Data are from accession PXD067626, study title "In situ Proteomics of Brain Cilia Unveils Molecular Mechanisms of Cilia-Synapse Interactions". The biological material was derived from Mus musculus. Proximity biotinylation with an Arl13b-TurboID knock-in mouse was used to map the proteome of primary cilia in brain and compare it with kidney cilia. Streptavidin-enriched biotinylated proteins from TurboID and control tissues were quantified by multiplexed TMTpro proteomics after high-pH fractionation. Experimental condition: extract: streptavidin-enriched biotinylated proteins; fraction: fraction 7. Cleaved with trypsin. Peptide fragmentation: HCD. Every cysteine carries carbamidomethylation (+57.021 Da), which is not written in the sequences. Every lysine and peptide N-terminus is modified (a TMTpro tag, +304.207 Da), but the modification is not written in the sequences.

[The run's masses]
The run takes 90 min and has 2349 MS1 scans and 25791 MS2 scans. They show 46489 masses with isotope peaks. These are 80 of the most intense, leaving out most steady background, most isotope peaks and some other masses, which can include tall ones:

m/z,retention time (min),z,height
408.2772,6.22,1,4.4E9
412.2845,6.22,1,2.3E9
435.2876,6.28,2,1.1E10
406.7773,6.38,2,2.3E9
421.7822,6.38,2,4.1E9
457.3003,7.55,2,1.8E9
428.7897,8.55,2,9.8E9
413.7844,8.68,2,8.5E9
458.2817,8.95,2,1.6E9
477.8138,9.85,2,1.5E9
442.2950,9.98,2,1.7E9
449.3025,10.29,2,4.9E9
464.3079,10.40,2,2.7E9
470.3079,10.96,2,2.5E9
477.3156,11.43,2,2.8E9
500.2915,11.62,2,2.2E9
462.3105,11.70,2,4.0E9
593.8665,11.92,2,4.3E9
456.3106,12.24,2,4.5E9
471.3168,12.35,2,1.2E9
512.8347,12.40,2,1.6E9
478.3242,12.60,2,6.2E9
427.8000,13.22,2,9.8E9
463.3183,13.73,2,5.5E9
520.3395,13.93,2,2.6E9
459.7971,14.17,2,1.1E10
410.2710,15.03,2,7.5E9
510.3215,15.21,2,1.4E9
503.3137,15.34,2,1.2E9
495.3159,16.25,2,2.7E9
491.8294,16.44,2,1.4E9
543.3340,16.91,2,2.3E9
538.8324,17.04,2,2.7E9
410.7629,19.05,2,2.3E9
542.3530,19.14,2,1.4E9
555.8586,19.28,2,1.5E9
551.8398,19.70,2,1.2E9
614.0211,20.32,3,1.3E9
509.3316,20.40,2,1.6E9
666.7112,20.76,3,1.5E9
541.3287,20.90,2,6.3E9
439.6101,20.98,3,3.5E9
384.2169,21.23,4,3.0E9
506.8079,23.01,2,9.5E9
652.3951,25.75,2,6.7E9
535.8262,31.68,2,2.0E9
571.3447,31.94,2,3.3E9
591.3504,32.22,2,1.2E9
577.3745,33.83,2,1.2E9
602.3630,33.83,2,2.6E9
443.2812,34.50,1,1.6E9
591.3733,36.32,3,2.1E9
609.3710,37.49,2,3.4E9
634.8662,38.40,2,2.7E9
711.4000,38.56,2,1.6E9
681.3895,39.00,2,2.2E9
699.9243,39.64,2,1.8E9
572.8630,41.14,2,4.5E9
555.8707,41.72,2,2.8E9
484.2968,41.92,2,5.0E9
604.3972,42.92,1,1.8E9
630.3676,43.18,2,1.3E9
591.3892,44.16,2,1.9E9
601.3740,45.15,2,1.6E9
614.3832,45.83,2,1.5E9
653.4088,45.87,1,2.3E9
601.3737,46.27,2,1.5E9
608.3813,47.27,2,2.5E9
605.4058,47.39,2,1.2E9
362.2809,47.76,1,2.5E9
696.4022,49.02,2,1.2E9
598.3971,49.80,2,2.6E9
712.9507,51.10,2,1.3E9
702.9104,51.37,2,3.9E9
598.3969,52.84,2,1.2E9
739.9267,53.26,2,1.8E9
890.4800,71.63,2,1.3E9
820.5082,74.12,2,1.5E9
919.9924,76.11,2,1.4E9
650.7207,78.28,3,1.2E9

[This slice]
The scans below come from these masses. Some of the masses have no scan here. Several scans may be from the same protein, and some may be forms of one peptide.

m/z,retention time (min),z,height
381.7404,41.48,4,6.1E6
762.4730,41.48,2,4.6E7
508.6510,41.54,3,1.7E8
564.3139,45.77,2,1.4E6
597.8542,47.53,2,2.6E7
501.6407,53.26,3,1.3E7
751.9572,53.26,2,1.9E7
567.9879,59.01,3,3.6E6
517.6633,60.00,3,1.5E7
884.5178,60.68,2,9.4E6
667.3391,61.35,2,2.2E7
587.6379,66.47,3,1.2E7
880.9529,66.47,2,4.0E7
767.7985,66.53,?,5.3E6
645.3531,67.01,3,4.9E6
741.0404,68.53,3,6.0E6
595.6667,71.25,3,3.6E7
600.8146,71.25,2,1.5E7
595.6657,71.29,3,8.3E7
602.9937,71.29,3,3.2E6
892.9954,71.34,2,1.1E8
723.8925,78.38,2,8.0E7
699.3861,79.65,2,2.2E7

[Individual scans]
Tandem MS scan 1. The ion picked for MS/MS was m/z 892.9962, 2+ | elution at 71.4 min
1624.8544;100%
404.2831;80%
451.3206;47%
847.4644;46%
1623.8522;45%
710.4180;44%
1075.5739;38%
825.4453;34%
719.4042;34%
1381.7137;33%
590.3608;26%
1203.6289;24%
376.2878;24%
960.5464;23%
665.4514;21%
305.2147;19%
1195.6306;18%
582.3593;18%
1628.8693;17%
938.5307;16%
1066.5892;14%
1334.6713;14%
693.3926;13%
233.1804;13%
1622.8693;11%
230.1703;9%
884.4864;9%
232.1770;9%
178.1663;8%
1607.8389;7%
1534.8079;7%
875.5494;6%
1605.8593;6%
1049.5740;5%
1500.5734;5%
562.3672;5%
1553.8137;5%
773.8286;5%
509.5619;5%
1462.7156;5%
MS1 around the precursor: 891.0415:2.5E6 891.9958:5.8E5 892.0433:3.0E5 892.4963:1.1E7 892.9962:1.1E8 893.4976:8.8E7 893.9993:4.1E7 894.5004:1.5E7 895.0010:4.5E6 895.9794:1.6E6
Putative peptide: VWEQIDQMK (99%)
Protein: Cytoplasmic dynein 1 heavy chain 1 (Dync1h1, Q9JHU4)
Annotation:
whole tag: 305.2147
a1: 376.2878
b1: 404.2831
y1: 451.3206
a2: 562.3672
y2: 582.3593
b2: 590.3608
y3-NH3: 693.3926
y3: 710.4180
b3: 719.4042
y4: 825.4453
b4: 847.4644
p-NH3²⁺: 884.4864
y5: 938.5307
b5: 960.5464
y6: 1066.5892
b6: 1075.5739
y7: 1195.6306
b7: 1203.6289
b8: 1334.6713
y8: 1381.7137

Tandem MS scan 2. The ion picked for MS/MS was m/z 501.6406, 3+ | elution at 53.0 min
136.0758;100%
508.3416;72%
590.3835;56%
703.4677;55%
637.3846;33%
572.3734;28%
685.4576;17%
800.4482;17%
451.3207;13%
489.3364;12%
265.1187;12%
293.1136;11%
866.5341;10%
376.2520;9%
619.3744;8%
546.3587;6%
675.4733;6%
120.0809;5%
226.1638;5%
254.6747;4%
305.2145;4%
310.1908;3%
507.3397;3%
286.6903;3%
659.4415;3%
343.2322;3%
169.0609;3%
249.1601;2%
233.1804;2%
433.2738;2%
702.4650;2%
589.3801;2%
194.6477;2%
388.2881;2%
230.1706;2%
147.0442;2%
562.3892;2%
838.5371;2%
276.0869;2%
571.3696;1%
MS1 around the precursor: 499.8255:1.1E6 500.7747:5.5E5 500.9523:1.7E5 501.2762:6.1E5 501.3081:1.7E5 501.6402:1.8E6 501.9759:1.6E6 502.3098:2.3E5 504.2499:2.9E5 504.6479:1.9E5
Putative peptide: ALTIYEGK (99%)
Protein: Cytoplasmic dynein 1 heavy chain 1 (Dync1h1, Q9JHU4)
Annotation:
imm. Y: 136.0758
y1²⁺: 226.1638
y2²⁺: 254.6747
internal-YE-CO: 265.1187
internal-YE: 293.1136
whole tag: 305.2145
y3-H2O²⁺: 310.1908
b1: 376.2520
y1: 451.3207
b2: 489.3364
y2: 508.3416
a3: 562.3892
b3-H2O: 572.3734
b3: 590.3835
y3-H2O: 619.3744
y3: 637.3846
a4: 675.4733
b4-H2O: 685.4576
b4: 703.4677
y4: 800.4482
a5: 838.5371
b5: 866.5341

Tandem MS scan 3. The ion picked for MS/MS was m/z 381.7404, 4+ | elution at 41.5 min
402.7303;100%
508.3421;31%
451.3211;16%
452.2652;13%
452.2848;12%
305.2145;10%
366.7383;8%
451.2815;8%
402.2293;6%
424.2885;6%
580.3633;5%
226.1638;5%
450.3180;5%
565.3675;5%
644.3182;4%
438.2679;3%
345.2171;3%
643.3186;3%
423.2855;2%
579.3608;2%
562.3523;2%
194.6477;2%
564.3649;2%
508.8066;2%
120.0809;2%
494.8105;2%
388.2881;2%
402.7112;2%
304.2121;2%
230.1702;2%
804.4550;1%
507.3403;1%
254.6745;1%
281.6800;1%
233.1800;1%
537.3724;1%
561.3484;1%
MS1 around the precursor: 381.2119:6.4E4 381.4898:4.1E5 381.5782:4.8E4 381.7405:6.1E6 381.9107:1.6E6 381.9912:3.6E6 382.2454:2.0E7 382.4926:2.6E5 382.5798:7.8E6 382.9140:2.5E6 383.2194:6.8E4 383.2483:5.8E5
Putative peptide: RVEDVLGK (99%)
Protein: Cytoplasmic dynein 1 heavy chain 1 (Dync1h1, Q9JHU4)
Annotation:
y1²⁺: 226.1638
y2²⁺: 254.6745
whole tag: 305.2145
b3²⁺: 345.2171
b4²⁺: 402.7303
y1: 451.3211
b5²⁺: 452.2652
y2: 508.3421
b6²⁺: 508.8066
b4: 804.4550

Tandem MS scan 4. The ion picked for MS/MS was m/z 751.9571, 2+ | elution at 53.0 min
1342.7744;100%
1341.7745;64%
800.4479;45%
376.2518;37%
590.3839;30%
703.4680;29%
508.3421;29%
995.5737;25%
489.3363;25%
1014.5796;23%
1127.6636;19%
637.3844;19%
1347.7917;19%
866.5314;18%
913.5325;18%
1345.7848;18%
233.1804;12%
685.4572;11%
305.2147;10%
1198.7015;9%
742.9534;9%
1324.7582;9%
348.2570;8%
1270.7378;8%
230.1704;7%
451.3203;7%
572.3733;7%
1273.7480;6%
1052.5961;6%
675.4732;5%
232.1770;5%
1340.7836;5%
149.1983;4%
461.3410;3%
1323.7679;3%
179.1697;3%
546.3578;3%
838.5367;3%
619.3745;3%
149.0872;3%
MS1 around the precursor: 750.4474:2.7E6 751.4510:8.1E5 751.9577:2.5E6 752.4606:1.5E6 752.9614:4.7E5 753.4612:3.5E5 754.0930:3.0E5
Same neutral mass as scan 2, at another charge and at about the same time. Shared peaks include that scan's b2, b3, b4, b5, y1, y2, y3 and y4.
Putative peptide: ALTIYEGK (99%)
Protein: Cytoplasmic dynein 1 heavy chain 1 (Dync1h1, Q9JHU4)
Annotation:
whole tag: 305.2147
a1: 348.2570
b1: 376.2518
y1: 451.3203
a2: 461.3410
b2: 489.3363
y2: 508.3421
b3-H2O: 572.3733
b3: 590.3839
y3-H2O: 619.3745
y3: 637.3844
a4: 675.4732
b4-H2O: 685.4572
b4: 703.4680
p-H2O²⁺: 742.9534
y4: 800.4479
a5: 838.5367
b5: 866.5314
y5: 913.5325
b6: 995.5737
y6: 1014.5796
b7: 1052.5961
y7: 1127.6636

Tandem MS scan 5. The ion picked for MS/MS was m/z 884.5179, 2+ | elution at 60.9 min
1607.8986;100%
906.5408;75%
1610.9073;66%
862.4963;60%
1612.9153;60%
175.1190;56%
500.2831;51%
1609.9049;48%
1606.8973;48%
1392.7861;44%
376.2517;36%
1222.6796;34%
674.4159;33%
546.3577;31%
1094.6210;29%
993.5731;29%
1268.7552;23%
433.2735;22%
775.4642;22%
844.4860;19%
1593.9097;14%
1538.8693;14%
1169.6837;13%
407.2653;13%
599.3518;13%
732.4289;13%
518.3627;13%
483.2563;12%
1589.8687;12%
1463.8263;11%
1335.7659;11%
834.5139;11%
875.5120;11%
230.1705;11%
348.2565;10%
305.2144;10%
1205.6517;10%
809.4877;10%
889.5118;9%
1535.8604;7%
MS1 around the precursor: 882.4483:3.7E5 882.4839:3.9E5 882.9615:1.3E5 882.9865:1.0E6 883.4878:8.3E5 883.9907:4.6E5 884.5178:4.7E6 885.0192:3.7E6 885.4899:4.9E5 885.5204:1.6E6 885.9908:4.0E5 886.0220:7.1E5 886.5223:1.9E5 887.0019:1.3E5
Putative peptide: AGIQTSPPIVPLDR (99%)
Protein: Peroxisomal membrane protein PEX16 (Pex16, Q91XC9)
Annotation:
y1: 175.1190
whole tag: 305.2144
a1: 348.2565
b1: 376.2517
internal-PPIV: 407.2653
b2: 433.2735
y4-NH3: 483.2563
y4: 500.2831
a3: 518.3627
b3: 546.3577
y5: 599.3518
b4: 674.4159
b5: 775.4642
y7: 809.4877
b6-H2O: 844.4860
b6: 862.4963
p-H2O²⁺: 875.5120
y8-NH3: 889.5118
y8: 906.5408
y9: 993.5731
y10: 1094.6210
b9: 1169.6837
y11-NH3: 1205.6517
y11: 1222.6796
b10: 1268.7552
y12: 1335.7659
y13: 1392.7861
b13: 1593.9097

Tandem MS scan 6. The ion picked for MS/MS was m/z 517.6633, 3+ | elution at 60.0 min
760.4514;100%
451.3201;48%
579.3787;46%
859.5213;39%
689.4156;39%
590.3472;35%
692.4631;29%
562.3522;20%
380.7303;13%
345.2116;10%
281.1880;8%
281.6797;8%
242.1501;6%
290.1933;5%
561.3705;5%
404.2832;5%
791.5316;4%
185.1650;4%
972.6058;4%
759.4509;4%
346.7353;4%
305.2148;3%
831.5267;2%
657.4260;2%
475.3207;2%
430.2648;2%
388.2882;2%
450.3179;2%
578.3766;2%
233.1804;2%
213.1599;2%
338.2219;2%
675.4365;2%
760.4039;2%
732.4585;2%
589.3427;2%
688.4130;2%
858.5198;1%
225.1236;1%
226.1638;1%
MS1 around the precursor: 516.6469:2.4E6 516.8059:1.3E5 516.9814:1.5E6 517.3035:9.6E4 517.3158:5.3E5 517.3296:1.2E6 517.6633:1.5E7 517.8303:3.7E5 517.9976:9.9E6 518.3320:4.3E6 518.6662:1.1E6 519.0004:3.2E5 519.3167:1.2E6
Putative peptide: VADVAVLQK (99%)
Protein: Cytoplasmic dynein 1 heavy chain 1 (Dync1h1, Q9JHU4)
Annotation:
internal-VL-CO: 185.1650
internal-VL: 213.1599
y1²⁺: 226.1638
internal-LQ: 242.1501
y2-NH3²⁺: 281.6797
y2²⁺: 290.1933
whole tag: 305.2148
y3-NH3²⁺: 338.2219
y3²⁺: 346.7353
b1: 404.2832
y1: 451.3201
b2: 475.3207
y2-H2O: 561.3705
a3: 562.3522
y2: 579.3787
b3: 590.3472
y3-NH3: 675.4365
b4: 689.4156
y3: 692.4631
a5: 732.4585
b5: 760.4514
y4: 791.5316
a6: 831.5267
b6: 859.5213
b7: 972.6058

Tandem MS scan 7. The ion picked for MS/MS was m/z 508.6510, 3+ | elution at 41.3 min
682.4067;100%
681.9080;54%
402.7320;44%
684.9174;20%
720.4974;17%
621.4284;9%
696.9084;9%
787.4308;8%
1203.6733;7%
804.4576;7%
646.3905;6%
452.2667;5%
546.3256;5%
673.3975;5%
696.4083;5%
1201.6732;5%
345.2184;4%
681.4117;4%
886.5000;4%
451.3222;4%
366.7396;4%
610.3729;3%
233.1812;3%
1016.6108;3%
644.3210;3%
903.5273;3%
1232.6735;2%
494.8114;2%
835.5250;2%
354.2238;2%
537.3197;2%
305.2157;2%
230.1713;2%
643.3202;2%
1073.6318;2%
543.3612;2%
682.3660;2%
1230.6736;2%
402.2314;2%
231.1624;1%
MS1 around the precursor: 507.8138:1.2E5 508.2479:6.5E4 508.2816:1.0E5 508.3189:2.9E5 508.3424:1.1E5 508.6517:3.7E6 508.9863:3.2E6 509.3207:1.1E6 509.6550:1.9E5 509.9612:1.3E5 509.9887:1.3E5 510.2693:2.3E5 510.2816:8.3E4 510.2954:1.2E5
The same neutral mass as scan 3, at another charge and at about the same time. The peaks in common include that scan's b3²⁺, b4, b4²⁺, b5²⁺ and y1.
Putative peptide: RVEDVLGK (99%)
Protein: Cytoplasmic dynein 1 heavy chain 1 (Dync1h1, Q9JHU4)
Annotation:
b1²⁺: 231.1624
whole tag: 305.2157
b3²⁺: 345.2184
b4²⁺: 402.7320
y1: 451.3222
b5²⁺: 452.2667
b7²⁺: 537.3197
b2-NH3: 543.3612
y3: 621.4284
y4: 720.4974
b4-NH3: 787.4308
b4: 804.4576
y5: 835.5250
b5-NH3: 886.5000
b5: 903.5273
b6: 1016.6108
b7: 1073.6318

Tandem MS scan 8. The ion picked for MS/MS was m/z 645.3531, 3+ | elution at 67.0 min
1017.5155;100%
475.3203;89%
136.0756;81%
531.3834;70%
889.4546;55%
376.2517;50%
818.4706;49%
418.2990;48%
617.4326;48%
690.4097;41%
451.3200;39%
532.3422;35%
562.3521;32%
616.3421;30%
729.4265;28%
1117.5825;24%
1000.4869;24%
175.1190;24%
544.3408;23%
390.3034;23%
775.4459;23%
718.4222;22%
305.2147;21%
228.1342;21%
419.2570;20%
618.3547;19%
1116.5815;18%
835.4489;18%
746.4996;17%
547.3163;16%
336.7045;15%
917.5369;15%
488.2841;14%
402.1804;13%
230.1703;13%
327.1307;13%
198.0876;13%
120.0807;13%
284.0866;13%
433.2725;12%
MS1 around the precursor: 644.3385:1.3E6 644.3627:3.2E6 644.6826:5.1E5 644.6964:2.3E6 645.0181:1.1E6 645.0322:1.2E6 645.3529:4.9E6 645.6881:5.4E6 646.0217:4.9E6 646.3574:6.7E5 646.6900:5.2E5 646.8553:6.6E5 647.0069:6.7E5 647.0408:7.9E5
Putative peptide: AVSQQVQCIQEALR (99%)
Protein: Cytoplasmic dynein 1 heavy chain 1 (Dync1h1, Q9JHU4)
Annotation:
y1: 175.1190
internal-QV: 228.1342
whole tag: 305.2147
b1: 376.2517
internal-QCI: 402.1804
b2: 475.3203
y4: 488.2841
b3-H2O: 544.3408
b3: 562.3521
y5: 616.3421
b4: 690.4097
y6: 729.4265
b5: 818.4706
y7: 889.4546
b6: 917.5369
y8-NH3: 1000.4869
y8: 1017.5155
y9: 1116.5815
y9+i: 1117.5825

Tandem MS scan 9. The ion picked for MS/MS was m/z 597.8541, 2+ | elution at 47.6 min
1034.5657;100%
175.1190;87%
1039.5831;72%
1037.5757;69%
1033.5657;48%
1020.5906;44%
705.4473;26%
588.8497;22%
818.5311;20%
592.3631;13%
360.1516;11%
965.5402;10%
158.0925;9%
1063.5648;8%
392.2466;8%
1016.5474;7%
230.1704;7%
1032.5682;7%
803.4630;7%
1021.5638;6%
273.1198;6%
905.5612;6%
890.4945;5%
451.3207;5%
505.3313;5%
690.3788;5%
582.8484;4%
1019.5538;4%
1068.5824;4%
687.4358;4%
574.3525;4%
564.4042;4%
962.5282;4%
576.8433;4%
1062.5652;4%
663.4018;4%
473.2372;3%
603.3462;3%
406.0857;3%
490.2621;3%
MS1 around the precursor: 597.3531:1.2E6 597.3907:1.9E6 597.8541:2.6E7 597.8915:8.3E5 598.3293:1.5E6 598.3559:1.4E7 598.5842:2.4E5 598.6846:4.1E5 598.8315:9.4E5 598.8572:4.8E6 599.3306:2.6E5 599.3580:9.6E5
Putative peptide: SLSLLSDR (99%)
Protein: Peroxisomal membrane protein PEX16 (Pex16, Q91XC9)
Annotation:
y1-NH3: 158.0925
y1: 175.1190
y2-NH3: 273.1198
y3-NH3: 360.1516
b1: 392.2466
y4-NH3: 473.2372
y4: 490.2621
b2: 505.3313
b3-H2O: 574.3525
p-H2O²⁺: 588.8497
b3: 592.3631
y5: 603.3462
b4-H2O: 687.4358
y6: 690.3788
b4: 705.4473
y7: 803.4630
b5: 818.5311
b6: 905.5612
b7: 1020.5906

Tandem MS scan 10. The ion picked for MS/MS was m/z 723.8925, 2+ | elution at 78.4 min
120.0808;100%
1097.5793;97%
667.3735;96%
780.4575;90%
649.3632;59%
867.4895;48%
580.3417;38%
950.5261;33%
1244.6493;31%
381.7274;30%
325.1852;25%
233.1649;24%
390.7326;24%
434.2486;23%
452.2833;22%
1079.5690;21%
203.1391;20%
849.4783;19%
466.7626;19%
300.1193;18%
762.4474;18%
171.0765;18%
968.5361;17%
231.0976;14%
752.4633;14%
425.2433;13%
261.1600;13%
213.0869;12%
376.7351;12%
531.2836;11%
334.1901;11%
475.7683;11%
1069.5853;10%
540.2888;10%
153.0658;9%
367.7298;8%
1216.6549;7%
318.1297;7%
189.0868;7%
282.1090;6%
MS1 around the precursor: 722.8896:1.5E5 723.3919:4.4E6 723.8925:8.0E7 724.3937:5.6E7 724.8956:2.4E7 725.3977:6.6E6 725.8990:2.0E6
Putative peptide: FQSISTEFLA (99%)
Protein: Cytoplasmic dynein 1 heavy chain 1 (Dync1h1, Q9JHU4)
Annotation:
imm. F: 120.0808
internal-ST-H2O: 171.0765
internal-ST: 189.0868
y2: 203.1391
internal-TE-H2O: 213.0869
internal-TE: 231.0976
internal-FL-CO: 233.1649
internal-FL: 261.1600
internal-STE-H2O: 300.1193
internal-STE: 318.1297
b1: 452.2833
b2: 580.3417
b3-H2O: 649.3632
b3: 667.3735
a4: 752.4633
b4-H2O: 762.4474
b4: 780.4575
b5-H2O: 849.4783
b5: 867.4895
b6-H2O: 950.5261
b6: 968.5361
a7: 1069.5853
b7-H2O: 1079.5690
b7: 1097.5793
a8: 1216.6549
b8: 1244.6493

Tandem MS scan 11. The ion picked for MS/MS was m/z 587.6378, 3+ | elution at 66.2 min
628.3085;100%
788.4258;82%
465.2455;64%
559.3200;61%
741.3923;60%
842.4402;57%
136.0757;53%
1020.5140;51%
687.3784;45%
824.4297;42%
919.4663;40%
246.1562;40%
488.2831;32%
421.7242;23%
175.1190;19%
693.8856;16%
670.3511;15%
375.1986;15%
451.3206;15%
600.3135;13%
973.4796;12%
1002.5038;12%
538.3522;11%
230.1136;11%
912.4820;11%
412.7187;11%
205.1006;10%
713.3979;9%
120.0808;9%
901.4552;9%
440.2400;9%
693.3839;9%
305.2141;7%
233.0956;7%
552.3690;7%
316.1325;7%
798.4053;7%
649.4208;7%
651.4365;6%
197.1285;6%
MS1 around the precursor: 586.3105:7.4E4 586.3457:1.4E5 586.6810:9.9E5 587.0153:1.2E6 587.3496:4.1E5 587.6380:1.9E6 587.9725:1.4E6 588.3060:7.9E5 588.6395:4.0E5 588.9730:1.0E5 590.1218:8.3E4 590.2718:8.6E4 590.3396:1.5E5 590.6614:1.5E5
Putative peptide: CYLTMTQALEAR (99%)
Protein: Cytoplasmic dynein 1 heavy chain 1 (Dync1h1, Q9JHU4)
Annotation:
imm. Y: 136.0757
y1: 175.1190
internal-TM-CO: 205.1006
internal-TQ: 230.1136
internal-TM: 233.0956
y2: 246.1562
whole tag: 305.2141
y3: 375.1986
b1: 465.2455
y4: 488.2831
y5: 559.3200
a2: 600.3135
b2: 628.3085
y6-NH3: 670.3511
y6: 687.3784
a3: 713.3979
b3: 741.3923
y7: 788.4258
b4-H2O: 824.4297
b4: 842.4402
y8-H2O: 901.4552
y8: 919.4663
b5: 973.4796
y9-H2O: 1002.5038
y9: 1020.5140

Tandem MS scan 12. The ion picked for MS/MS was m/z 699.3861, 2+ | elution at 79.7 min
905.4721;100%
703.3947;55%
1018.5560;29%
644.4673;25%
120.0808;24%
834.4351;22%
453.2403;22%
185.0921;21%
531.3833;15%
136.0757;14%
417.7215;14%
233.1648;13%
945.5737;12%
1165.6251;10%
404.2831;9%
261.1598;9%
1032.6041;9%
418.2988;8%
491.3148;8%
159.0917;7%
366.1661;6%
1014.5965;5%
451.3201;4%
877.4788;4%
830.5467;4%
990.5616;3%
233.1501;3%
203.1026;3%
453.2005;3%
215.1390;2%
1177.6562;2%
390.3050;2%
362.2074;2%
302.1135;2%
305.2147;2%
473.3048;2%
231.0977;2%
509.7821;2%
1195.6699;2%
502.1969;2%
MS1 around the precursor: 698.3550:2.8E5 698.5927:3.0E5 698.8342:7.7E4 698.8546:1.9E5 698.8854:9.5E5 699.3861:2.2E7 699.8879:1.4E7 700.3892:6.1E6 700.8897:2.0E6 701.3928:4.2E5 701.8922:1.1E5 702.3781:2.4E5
Putative peptide: VSPDMAIFIT (99%)
Protein: Cytoplasmic dynein 1 heavy chain 1 (Dync1h1, Q9JHU4)
Annotation:
imm. F: 120.0808
internal-SP: 185.0921
y2-H2O: 215.1390
y2: 233.1501
internal-IF-CO: 233.1648
internal-IF: 261.1598
whole tag: 305.2147
y3-H2O: 362.2074
b1: 404.2831
b2-H2O: 473.3048
b2: 491.3148
b4: 703.3947
b5: 834.4351
a6: 877.4788
b6: 905.4721
a7: 990.5616
b7: 1018.5560
b8: 1165.6251

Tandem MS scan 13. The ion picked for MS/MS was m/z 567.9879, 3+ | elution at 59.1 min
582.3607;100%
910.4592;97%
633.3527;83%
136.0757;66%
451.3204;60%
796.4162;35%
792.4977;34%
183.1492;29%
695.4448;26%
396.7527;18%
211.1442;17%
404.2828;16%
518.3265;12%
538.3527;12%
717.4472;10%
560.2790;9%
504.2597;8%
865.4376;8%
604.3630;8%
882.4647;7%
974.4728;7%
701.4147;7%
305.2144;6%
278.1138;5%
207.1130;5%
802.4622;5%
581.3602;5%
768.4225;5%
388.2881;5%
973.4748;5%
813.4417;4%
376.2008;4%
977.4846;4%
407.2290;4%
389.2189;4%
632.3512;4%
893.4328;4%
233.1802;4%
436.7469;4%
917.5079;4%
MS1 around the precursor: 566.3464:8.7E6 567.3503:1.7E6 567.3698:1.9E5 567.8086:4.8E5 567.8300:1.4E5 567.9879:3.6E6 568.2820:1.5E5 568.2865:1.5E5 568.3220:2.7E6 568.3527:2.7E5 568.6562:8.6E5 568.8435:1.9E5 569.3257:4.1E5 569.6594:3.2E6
Putative peptide: VNDYNPLMK (99%)
Protein: Cytoplasmic dynein 1 heavy chain 1 (Dync1h1, Q9JHU4)
Annotation:
imm. Y: 136.0757
internal-PL-CO: 183.1492
internal-PL: 211.1442
internal-YN: 278.1138
whole tag: 305.2144
y4²⁺: 396.7527
b1: 404.2828
y1: 451.3204
b2: 518.3265
y2: 582.3607
b3: 633.3527
y3: 695.4448
a4: 768.4225
y4: 792.4977
b4: 796.4162
a5: 882.4647
b5-NH3: 893.4328
b5: 910.4592

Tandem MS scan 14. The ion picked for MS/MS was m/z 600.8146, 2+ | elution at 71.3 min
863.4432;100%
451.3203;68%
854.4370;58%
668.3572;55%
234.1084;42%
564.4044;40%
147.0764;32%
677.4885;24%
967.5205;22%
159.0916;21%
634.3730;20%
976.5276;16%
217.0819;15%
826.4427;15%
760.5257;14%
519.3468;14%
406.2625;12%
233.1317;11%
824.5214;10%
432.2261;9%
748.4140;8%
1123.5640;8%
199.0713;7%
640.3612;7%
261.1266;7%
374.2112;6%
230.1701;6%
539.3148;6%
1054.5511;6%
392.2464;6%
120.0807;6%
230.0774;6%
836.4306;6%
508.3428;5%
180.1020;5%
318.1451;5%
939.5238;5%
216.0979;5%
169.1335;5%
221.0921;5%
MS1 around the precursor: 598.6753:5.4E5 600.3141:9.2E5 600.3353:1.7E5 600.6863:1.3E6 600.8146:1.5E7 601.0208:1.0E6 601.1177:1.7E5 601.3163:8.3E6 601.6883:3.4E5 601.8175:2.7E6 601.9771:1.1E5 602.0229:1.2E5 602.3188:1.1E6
Putative peptide: SFEWLSQ (99%)
Protein: Cytoplasmic dynein 1 heavy chain 1 (Dync1h1, Q9JHU4)
Annotation:
imm. F: 120.0807
y1: 147.0764
imm. W: 159.0916
y2-H2O: 216.0979
y2-NH3: 217.0819
y2: 234.1084
b1: 392.2464
b2: 539.3148
a3: 640.3612
b3: 668.3572
a4: 826.4427
b4-H2O: 836.4306
b4: 854.4370
a5: 939.5238
b5: 967.5205
b6: 1054.5511

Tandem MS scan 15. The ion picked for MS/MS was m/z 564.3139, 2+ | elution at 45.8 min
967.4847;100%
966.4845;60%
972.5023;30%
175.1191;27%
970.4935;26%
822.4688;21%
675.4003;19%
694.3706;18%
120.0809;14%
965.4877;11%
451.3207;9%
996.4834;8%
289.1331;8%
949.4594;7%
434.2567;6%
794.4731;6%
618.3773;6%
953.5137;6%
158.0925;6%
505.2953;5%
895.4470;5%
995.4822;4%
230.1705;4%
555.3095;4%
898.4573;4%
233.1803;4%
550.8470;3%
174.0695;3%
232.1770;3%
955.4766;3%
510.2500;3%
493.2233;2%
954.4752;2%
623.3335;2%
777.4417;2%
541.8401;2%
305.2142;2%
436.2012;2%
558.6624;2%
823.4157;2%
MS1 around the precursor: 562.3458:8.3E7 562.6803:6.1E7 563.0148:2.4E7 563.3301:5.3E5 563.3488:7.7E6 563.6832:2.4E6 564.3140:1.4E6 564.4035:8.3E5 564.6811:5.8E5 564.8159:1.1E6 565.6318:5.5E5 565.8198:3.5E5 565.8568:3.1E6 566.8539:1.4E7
Putative peptide: EALGFMR (99%)
Protein: Transcription elongation factor SPT6 (Supt6h, Q62383)
Annotation:
imm. F: 120.0809
y1-NH3: 158.0925
y1: 175.1191
y2-NH3: 289.1331
whole tag: 305.2142
b1: 434.2567
y3-NH3: 436.2012
y4-NH3: 493.2233
b2: 505.2953
y4: 510.2500
p-H2O²⁺: 555.3095
b3: 618.3773
y5: 623.3335
b4: 675.4003
y6: 694.3706
a5: 794.4731
b5: 822.4688
b6: 953.5137

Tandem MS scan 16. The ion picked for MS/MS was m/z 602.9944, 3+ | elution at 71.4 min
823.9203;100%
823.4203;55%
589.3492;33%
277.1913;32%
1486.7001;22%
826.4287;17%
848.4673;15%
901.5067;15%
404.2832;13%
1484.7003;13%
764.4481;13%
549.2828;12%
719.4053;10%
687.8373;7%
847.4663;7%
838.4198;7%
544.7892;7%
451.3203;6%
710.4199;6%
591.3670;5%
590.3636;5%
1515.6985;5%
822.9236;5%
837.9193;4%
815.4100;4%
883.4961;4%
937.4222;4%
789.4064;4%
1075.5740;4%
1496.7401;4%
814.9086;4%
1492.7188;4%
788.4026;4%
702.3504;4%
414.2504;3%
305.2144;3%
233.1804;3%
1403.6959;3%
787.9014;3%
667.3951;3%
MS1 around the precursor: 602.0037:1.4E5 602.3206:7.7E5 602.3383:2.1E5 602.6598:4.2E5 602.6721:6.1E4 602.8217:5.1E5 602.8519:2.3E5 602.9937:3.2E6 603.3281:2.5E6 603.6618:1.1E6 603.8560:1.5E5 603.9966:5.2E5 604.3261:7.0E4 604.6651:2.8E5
Putative peptide: VWEQIDQMK and a sodium ion in place of a proton (+21.982 Da), position not fixed by the fragments (40%) / none of these (60%)
Protein: Cytoplasmic dynein 1 heavy chain 1 (Dync1h1, Q9JHU4), if the peptide is right
Annotation:
whole tag: 305.2144
b1: 404.2832
y1: 451.3203
y6²⁺: 544.7892
b2: 590.3636
y8²⁺: 702.3504
y3: 710.4199
b3: 719.4053
b4: 847.4663
y8: 1403.6959

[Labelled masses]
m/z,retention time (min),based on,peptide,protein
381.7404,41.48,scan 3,RVEDVLGK,Dync1h1
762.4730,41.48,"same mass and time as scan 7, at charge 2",RVEDVLGK,Dync1h1
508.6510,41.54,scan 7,RVEDVLGK,Dync1h1
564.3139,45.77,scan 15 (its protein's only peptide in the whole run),EALGFMR,Supt6h (rests on one peptide)
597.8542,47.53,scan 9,SLSLLSDR,Pex16
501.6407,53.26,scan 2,ALTIYEGK,Dync1h1
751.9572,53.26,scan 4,ALTIYEGK,Dync1h1
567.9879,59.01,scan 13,VNDYNPLMK,Dync1h1
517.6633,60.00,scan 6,VADVAVLQK,Dync1h1
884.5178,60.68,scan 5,AGIQTSPPIVPLDR,Pex16
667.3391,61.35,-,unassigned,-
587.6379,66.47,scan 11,CYLTMTQALEAR,Dync1h1
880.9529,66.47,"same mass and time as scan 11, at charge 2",CYLTMTQALEAR,Dync1h1
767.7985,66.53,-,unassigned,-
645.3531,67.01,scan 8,AVSQQVQCIQEALR,Dync1h1
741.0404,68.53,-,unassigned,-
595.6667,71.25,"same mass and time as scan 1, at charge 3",VWEQIDQMK,Dync1h1
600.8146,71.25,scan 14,SFEWLSQ,Dync1h1
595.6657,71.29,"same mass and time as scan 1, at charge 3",VWEQIDQMK,Dync1h1
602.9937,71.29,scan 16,"VWEQIDQMK plus a sodium ion in place of a proton (+21.982 Da), site not determined (only a guess)","Dync1h1, if the peptide is right"
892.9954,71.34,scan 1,VWEQIDQMK,Dync1h1
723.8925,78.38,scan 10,FQSISTEFLA,Dync1h1
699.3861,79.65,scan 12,VSPDMAIFIT,Dync1h1

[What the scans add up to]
- Scans 1, 2, 3, 4, 6, 7, 8, 10, 11, 12, 13 and 14: 10 peptides of Cytoplasmic dynein 1 heavy chain 1 (Dync1h1, Q9JHU4). These scans cover residues 22-30, 327-335, 662-669, 1277-1284, 1337-1345, 1566-1575, 1833-1839, 1886-1897, 1968-1981 and 2006-2015 of its 4644 residues. Scan 16 may belong here too.
- Scans 5 and 9: 2 peptides of Peroxisomal membrane protein PEX16 (Pex16, Q91XC9). These scans cover residues 133-146 and 256-263 of its 336 residues.